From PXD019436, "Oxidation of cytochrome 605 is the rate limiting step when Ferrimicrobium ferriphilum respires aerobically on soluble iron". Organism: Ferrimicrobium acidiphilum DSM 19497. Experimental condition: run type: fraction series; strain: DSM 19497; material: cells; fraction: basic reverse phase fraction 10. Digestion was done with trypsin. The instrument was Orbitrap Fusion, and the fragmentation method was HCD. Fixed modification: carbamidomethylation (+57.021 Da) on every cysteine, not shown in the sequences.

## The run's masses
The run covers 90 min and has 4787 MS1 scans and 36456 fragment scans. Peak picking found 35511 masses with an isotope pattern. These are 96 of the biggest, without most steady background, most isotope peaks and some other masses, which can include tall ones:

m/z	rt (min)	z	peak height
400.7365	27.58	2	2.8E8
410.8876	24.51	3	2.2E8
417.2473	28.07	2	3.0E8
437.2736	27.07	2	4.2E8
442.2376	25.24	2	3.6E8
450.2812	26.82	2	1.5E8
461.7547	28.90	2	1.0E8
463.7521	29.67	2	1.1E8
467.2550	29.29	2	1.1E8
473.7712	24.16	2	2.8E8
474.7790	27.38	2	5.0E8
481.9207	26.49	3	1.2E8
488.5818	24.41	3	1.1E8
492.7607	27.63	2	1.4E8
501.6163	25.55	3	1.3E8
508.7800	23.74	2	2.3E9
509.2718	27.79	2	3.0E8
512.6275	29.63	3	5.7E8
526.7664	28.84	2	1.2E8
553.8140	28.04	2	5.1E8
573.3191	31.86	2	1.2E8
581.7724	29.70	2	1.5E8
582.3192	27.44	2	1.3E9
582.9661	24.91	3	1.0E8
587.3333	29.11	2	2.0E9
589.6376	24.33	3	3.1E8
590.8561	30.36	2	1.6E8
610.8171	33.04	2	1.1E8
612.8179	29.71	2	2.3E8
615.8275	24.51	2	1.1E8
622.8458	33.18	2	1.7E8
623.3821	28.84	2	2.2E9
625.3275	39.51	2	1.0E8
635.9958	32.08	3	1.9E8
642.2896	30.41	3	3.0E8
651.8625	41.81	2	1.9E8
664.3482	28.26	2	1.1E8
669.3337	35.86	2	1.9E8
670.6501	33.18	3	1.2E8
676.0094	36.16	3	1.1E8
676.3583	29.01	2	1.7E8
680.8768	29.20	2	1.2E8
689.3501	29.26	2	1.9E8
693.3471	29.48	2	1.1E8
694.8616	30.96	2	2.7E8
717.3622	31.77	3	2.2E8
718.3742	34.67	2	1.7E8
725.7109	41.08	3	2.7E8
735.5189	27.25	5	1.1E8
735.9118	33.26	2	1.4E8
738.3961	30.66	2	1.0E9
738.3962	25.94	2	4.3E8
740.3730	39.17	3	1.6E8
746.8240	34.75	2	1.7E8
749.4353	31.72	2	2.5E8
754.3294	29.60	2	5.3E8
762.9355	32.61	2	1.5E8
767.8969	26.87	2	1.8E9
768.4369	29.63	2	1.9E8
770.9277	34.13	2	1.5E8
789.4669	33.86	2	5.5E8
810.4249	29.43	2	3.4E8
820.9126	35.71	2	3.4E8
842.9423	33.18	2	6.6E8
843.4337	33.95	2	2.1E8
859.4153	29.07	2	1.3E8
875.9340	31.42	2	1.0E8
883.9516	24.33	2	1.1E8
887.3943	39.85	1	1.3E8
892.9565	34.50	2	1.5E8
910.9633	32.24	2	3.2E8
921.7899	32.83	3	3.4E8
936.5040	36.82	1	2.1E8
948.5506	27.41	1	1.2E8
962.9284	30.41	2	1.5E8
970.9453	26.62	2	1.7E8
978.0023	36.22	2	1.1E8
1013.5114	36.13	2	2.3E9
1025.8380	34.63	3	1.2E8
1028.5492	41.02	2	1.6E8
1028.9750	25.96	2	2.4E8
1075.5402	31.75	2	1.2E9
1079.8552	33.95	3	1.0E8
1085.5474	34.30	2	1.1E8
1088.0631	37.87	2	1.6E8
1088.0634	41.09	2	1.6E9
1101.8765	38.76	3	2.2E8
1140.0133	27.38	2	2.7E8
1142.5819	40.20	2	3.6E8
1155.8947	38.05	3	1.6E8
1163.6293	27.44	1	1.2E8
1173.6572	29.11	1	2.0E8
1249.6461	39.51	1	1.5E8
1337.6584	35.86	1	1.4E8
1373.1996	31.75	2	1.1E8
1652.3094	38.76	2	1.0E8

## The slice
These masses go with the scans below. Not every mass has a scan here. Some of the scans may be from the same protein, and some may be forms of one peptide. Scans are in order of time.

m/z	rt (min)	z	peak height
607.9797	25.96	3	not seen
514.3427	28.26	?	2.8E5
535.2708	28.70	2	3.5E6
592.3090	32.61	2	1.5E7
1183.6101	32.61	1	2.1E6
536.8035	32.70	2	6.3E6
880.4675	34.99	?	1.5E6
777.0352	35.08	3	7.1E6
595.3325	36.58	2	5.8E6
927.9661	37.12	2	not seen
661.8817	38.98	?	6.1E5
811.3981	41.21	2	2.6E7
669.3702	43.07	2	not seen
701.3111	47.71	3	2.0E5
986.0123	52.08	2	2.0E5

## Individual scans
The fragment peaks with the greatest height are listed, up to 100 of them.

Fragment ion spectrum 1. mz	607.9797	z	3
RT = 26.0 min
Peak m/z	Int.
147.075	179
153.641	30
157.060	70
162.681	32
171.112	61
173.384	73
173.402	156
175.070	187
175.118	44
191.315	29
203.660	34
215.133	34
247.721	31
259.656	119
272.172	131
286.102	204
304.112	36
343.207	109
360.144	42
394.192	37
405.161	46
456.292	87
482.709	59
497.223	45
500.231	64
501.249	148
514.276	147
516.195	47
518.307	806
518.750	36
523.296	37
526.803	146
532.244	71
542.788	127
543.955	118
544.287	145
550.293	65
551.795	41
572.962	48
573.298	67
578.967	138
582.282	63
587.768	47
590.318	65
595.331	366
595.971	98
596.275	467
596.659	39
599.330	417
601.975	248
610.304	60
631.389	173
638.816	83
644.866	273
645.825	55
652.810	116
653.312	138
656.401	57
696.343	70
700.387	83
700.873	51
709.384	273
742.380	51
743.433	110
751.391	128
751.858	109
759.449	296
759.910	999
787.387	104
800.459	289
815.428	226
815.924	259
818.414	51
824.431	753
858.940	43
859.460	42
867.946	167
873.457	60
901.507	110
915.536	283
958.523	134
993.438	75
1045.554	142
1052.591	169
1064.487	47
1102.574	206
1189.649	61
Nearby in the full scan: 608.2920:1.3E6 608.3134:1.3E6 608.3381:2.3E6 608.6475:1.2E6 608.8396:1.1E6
Annotated peaks:
175.118,y_1+
518.307,y_4+
259.656,y_4++
631.389,y_5+
759.449,y_6+
915.536,y_8+
1052.591,y_9+
526.803,y_9++
1189.649,y_10+
595.331,y_10++
644.866,y_11++
709.384,y_12++
759.910,y_13++
824.431,y_14++
867.946,y_15++
578.967,y_15+++
175.070,b_2+
304.112,b_3+
405.161,b_4+
482.709,b_9++
532.244,b_10++
596.275,b_11++
652.810,b_12++
700.387,y_12-H2O++
700.873,y_12-NH3++
751.391,y_13-NH3++
815.428,y_14-H2O++
815.924,y_14-NH3++
858.940,y_15-H2O++
157.060,b_2-H2O+
286.102,b_3-H2O+
516.195,b_5-H2O+
147.075,a_2+
601.975,parent-H2O+++
653.312,b_12++ iso1
Candidate peptides:
#1 SSETEVHHGVQIPVFR (99%)
Likely co-fragmented peptide: IGSGTGSSLLAPR (2+, m/z 608.34): b_2+ 171.112, y_2+ 272.172, y_3+ 343.207, y_4+ 456.292, y_7+ 743.433, y_8+ 800.459, y_9+ 901.507, y_10+ 958.523, y_11+ 1045.554, y_12+ 1102.574

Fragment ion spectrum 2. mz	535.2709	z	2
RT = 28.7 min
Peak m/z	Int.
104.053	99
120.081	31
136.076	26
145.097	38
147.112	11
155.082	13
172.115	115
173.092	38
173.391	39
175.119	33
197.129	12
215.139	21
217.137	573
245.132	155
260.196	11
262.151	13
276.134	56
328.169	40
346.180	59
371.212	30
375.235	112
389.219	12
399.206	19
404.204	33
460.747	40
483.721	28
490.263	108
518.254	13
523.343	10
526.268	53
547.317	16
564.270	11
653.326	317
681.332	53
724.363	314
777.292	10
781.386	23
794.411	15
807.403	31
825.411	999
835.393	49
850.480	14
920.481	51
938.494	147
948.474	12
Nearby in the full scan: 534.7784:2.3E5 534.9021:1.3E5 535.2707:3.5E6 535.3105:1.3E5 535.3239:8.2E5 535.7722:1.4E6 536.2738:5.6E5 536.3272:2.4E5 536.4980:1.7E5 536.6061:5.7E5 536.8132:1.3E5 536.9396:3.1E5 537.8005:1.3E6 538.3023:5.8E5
Annotated peaks:
175.119,y_1+
262.151,y_2+
375.235,y_3+
490.263,y_4+
653.326,y_5+
724.363,y_6+
825.411,y_7+
938.494,y_8+
245.132,b_2+
346.180,b_3+
807.403,y_7-H2O+
404.204,y_7-H2O++
920.481,y_8-H2O+
460.747,y_8-H2O++
328.169,b_3-H2O+
399.206,b_4-H2O+
217.137,a_2+
526.268,parent-H2O++
145.097,int. TA-CO
155.082,int. TA-H2O
173.092,int. TA
197.129,int. LT-H2O
215.139,int. LT
104.053,imm. M
136.076,imm. Y
Candidate peptides:
#1 MLTAYDLSR (99%)

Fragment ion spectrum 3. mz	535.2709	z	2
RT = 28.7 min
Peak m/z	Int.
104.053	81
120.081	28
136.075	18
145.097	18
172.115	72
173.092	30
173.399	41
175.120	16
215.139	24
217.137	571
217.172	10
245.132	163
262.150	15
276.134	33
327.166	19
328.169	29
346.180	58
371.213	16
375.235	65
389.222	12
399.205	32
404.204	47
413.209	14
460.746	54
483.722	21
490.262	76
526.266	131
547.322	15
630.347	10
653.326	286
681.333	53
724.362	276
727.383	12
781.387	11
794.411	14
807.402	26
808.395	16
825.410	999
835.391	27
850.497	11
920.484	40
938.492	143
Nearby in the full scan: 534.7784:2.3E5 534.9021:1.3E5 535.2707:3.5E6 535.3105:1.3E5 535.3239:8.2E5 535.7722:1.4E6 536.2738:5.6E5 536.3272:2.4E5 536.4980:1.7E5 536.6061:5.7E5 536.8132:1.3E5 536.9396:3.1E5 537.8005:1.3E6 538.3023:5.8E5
The same precursor as scan 2 and at about the same time. Recurring here: that scan's y_1+, y_2+, y_3+, y_4+, y_5+, y_6+, y_7+ and y_8+.
Annotated peaks:
175.120,y_1+
262.150,y_2+
375.235,y_3+
490.262,y_4+
653.326,y_5+
327.166,y_5++
724.362,y_6+
825.410,y_7+
413.209,y_7++
938.492,y_8+
245.132,b_2+
346.180,b_3+
808.395,b_7+
807.402,y_7-H2O+
404.204,y_7-H2O++
920.484,y_8-H2O+
460.746,y_8-H2O++
328.169,b_3-H2O+
399.205,b_4-H2O+
217.137,a_2+
526.266,parent-H2O++
145.097,int. TA-CO
173.092,int. TA
215.139,int. LT
104.053,imm. M
136.075,imm. Y
Candidate peptides:
#1 MLTAYDLSR (99%)

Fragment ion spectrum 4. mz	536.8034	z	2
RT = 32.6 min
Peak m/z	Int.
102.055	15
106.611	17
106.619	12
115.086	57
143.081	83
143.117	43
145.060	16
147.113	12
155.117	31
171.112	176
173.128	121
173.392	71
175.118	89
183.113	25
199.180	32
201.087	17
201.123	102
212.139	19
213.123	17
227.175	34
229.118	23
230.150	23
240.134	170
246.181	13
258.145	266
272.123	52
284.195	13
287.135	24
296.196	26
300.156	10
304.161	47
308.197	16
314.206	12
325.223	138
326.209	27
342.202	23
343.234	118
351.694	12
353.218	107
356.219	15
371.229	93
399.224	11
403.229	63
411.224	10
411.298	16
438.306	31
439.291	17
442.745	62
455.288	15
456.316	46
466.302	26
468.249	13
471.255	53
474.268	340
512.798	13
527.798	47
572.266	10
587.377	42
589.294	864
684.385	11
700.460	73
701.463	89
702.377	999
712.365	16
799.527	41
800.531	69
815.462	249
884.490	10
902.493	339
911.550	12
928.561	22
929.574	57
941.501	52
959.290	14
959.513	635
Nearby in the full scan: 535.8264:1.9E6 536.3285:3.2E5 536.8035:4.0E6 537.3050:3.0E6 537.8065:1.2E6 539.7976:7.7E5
Annotated peaks:
175.118,y_1+
304.161,y_2+
403.229,y_3+
474.268,y_4+
589.294,y_5+
702.377,y_6+
351.694,y_6++
815.462,y_7+
902.493,y_8+
959.513,y_9+
171.112,b_2+
258.145,b_3+
371.229,b_4+
287.135,y_2-NH3+
572.266,y_5-NH3+
884.490,y_8-H2O+
442.745,y_8-H2O++
941.501,y_9-H2O+
471.255,y_9-H2O++
240.134,b_3-H2O+
353.218,b_4-H2O+
466.302,b_5-H2O+
143.117,a_2+
230.150,a_3+
343.234,a_4+
527.798,parent-H2O++
145.060,int. GS
173.128,int. SL-CO
183.113,int. SL-H2O
199.180,int. LL-CO
201.123,int. SL
227.175,int. LL
229.118,int. LD
296.196,int. SLL-H2O
300.156,int. LDA
314.206,int. SLL
342.202,int. LLD
399.224,int. LDAV
102.055,imm. E
Candidate peptides:
#1 LGSLLDAVER (99%)

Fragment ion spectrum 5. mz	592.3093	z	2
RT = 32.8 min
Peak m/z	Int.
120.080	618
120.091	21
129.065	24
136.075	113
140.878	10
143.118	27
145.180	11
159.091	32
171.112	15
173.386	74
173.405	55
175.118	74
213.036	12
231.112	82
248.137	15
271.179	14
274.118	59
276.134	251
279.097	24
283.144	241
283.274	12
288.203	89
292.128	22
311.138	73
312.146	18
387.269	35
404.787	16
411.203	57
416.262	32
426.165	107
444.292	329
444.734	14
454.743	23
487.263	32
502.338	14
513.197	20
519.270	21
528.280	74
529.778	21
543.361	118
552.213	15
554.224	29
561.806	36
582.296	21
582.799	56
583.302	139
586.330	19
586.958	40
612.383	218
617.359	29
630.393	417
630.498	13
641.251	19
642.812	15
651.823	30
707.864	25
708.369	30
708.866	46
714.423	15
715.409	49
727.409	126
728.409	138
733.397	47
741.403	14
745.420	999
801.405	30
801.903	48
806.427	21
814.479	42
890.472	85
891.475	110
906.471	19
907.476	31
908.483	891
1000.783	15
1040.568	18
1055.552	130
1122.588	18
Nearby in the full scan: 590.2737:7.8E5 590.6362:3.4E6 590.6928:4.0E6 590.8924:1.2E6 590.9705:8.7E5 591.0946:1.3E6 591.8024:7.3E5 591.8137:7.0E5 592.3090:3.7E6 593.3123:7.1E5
Annotated peaks:
175.118,y_1+
288.203,y_2+
387.269,y_3+
444.292,y_4+
543.361,y_5+
630.393,y_6+
745.420,y_7+
908.483,y_8+
454.743,y_8++
1055.552,y_9+
528.280,y_9++
129.065,b_2+
276.134,b_3+
554.224,b_5+
641.251,b_6+
271.179,y_2-NH3+
612.383,y_6-H2O+
727.409,y_7-H2O+
890.472,y_8-H2O+
519.270,y_9-H2O++
248.137,a_3+
583.302,parent-H2O++
279.097,int. YD
283.144,int. FY-CO
311.138,int. FY
426.165,int. FYD
513.197,int. FYDS
120.080,imm. F
136.075,imm. Y
Candidate peptides:
#1 GAFYDSVGVLR (99%)

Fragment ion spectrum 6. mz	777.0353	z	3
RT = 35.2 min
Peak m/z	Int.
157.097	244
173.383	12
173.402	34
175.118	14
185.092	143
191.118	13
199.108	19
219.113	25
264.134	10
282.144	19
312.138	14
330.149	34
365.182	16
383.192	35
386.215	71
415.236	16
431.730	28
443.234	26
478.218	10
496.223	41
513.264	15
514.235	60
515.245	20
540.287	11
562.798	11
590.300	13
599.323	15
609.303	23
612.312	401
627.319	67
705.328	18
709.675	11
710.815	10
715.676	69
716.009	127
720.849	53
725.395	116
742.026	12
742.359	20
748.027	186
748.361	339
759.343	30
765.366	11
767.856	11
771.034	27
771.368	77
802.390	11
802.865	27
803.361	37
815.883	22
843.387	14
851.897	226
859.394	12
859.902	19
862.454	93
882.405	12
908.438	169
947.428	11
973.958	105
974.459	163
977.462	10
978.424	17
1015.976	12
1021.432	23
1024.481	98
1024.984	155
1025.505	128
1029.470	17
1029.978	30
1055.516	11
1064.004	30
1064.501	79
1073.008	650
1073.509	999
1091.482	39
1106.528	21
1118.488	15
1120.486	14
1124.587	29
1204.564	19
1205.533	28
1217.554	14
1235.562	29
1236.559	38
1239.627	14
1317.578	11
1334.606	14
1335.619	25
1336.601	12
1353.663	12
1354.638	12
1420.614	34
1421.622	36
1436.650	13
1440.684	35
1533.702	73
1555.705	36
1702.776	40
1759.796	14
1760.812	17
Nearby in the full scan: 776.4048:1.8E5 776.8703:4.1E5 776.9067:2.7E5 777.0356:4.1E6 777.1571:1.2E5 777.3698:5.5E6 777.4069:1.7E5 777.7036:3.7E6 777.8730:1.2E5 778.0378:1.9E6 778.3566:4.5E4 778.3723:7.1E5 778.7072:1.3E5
Annotated peaks:
175.118,y_1+
386.215,y_3+
612.312,y_5+
725.395,y_6+
862.454,y_7+
431.730,y_7++
1025.505,y_8+
513.264,y_8++
1124.587,y_9+
562.798,y_9++
1239.627,y_10+
1353.663,y_11+
1440.684,y_12+
720.849,y_12++
1555.705,y_13+
1702.776,y_14+
851.897,y_14++
908.438,y_15++
973.958,y_16++
1024.481,y_17++
1073.008,y_18++
715.676,y_18+++
748.027,y_19+++
185.092,b_2+
282.144,b_3+
383.192,b_4+
514.235,b_5+
627.319,b_6+
802.865,b_14++
859.394,b_15++
843.387,y_14-NH3++
1015.976,y_17-NH3++
1064.004,y_18-H2O++
1064.501,y_18-NH3++
264.134,b_3-H2O+
365.182,b_4-H2O+
496.223,b_5-H2O+
609.303,b_6-H2O+
157.097,a_2+
599.323,a_6+
771.034,parent-H2O+++
771.368,parent-NH3+++
199.108,int. PT
312.138,int. PTM-H2O
330.149,int. PTM
443.234,int. PTMI
540.287,int. PPTMI
590.300,int. PTMIF
705.328,int. PTMIFD
716.009,y_18+++ iso1
748.361,y_19+++ iso1
803.361,b_14++ iso1
859.902,b_15++ iso1
974.459,y_16++ iso1
1024.984,y_17++ iso1
1073.509,y_18++ iso1
Candidate peptides:
#1 SPPTMIFDSNDVYHLPEPNR (99%)

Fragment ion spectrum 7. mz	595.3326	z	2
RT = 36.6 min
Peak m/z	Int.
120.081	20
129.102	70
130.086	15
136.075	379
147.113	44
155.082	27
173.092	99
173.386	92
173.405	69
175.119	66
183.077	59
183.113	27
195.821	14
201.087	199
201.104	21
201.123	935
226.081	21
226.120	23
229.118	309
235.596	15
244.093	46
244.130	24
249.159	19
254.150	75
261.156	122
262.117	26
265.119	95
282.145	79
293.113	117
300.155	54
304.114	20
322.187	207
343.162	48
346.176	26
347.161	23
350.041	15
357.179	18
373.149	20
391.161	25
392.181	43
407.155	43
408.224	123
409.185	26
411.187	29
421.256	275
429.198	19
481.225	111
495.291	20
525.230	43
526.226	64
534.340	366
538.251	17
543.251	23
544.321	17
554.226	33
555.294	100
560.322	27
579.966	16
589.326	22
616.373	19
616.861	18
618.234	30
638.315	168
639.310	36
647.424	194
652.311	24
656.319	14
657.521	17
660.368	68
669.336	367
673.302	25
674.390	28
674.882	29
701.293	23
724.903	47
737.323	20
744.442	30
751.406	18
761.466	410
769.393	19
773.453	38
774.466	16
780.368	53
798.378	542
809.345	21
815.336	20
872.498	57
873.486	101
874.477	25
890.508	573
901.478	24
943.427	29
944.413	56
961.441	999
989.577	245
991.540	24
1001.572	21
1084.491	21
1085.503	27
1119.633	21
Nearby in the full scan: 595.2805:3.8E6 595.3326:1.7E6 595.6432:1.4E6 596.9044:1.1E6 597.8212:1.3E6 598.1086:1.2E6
Annotated peaks:
175.119,y_1+
322.187,y_2+
421.256,y_3+
534.340,y_4+
647.424,y_5+
761.466,y_6+
890.508,y_7+
989.577,y_8+
495.291,y_8++
201.087,b_2+
300.155,b_3+
429.198,b_4+
656.319,b_6+
744.442,y_6-NH3+
873.486,y_7-NH3+
183.077,b_2-H2O+
282.145,b_3-H2O+
411.187,b_4-H2O+
525.230,b_5-H2O+
638.315,b_6-H2O+
751.406,b_7-H2O+
173.092,a_2+
343.162,int. VQ(deam)N
357.179,int. Q(deam)NL
120.081,imm. F
Candidate peptides:
#1 EAVQ(deam)NLLVFR (99%)

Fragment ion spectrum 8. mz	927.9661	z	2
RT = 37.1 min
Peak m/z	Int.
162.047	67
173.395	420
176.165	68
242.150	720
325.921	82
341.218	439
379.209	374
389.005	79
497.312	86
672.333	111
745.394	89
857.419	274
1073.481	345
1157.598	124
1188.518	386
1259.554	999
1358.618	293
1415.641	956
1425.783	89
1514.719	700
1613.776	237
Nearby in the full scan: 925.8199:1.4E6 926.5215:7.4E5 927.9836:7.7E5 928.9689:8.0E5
Annotated peaks:
379.209,y_3+
857.419,y_7+
1073.481,y_9+
1188.518,y_10+
1259.554,y_11+
1358.618,y_12+
1415.641,y_13+
1514.719,y_14+
1613.776,y_15+
242.150,b_2+
341.218,b_3+
497.312,b_5+
Candidate peptides:
#1 LQVVGVADTDYSIDGFR (99%)

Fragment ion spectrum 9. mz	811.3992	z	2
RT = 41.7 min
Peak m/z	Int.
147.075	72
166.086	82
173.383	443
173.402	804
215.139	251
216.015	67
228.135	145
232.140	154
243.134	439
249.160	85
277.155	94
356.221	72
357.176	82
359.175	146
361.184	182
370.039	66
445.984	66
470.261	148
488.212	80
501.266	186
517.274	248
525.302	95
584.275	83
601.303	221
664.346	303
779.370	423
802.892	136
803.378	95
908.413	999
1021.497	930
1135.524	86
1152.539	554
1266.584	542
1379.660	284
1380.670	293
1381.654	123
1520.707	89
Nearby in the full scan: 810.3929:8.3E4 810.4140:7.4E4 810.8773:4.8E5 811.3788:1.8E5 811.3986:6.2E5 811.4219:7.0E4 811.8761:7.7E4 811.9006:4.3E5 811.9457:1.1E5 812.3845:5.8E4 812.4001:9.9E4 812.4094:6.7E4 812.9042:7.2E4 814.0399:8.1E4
Annotated peaks:
232.140,y_2+
361.184,y_3+
517.274,y_5+
664.346,y_6+
779.370,y_7+
908.413,y_8+
1021.497,y_9+
1152.539,y_10+
1266.584,y_11+
1379.660,y_12+
243.134,b_2+
356.221,b_3+
470.261,b_4+
601.303,b_5+
584.275,b_5-NH3+
215.139,a_2+
802.892,parent-NH3++
228.135,int. LN
357.176,int. ELN
359.175,int. LNM
1380.670,y_12+ iso1
Candidate peptides:
#1 IELNMLEDFGVEGR (99%)

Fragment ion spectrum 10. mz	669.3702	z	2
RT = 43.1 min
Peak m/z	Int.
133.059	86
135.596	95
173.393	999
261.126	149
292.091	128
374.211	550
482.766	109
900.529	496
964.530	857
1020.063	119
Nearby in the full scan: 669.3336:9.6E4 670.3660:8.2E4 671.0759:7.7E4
Annotated peaks:
964.530,y_8+
482.766,y_8++
261.126,b_2+
374.211,b_3+
900.529,y_8-CH4SO+
Candidate peptides:
#1 M(ox)LLPALM(ox)TLFR (60%)
#2 something else (40%)

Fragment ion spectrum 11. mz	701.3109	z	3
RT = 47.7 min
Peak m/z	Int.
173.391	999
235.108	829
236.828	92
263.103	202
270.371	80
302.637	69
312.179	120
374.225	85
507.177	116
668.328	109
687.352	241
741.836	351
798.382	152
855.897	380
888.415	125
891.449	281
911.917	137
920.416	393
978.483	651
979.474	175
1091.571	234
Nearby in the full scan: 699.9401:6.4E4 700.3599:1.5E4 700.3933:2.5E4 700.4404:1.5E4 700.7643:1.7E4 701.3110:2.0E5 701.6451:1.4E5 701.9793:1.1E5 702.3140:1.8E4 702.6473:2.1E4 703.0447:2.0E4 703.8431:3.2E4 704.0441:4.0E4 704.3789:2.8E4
Annotated peaks:
312.179,y_2+
687.352,y_5+
891.449,y_7+
978.483,y_8+
1091.571,y_9+
668.328,y_11++
741.836,y_12++
798.382,y_13++
855.897,y_14++
920.416,y_15++
263.103,b_2+
507.177,b_4+
888.415,y_15-CH4SO++
235.108,a_2+
Candidate peptides:
#1 DFEDIM(ox)DEISGFFEVHR (99%)

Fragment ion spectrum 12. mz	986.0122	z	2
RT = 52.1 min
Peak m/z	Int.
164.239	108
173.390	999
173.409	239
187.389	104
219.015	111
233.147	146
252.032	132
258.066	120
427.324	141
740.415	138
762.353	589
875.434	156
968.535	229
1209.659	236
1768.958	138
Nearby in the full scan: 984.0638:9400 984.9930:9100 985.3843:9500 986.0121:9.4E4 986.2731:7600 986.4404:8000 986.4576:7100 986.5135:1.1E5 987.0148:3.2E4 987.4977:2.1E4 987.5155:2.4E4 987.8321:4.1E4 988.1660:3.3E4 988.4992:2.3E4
Annotated peaks:
233.147,y_2+
762.353,y_7+
875.434,y_8+
740.415,b_7+
968.535,b_9+
1209.659,b_11+
Candidate peptides:
#1 IVDAIDLLDQLPTDSETL (90%)

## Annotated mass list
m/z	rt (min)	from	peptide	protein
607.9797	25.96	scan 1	SSETEVHHGVQIPVFR	aroH1
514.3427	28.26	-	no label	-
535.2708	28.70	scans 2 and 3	MLTAYDLSR	aroH1
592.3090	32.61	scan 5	GAFYDSVGVLR	zwf1
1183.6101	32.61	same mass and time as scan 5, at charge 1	GAFYDSVGVLR	zwf1
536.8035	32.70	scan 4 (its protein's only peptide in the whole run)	LGSLLDAVER	DUF2269 family protein (A0A0D8FYT3) (rests on one peptide)
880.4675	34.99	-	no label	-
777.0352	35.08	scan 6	SPPTMIFDSNDVYHLPEPNR	zwf1
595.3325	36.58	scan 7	EAVQ(deam)NLLVFR	zwf1
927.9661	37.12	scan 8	LQVVGVADTDYSIDGFR	zwf1
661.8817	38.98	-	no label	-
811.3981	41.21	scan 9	IELNMLEDFGVEGR	zwf1
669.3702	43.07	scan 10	M(ox)LLPALM(ox)TLFR (uncertain)	zwf1, if the peptide is right
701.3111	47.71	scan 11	DFEDIM(ox)DEISGFFEVHR	aroH1
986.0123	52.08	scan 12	IVDAIDLLDQLPTDSETL	mazG

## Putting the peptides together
- Scans 1, 2, 3 and 11: 3 peptides of Phospho-2-dehydro-3-deoxyheptonate aldolase (aroH1, A0A0D8FY20). These scans cover residues 118-133, 154-162 and 368-384 of its 447 residues.
- Scans 5, 6, 7, 8 and 9: 5 peptides of Glucose-6-phosphate 1-dehydrogenase (zwf1, A0A0D8FXE6). These scans cover residues 36-52, 171-180, 198-222 and 329-348 of its 455 residues. Scan 10 may belong here too.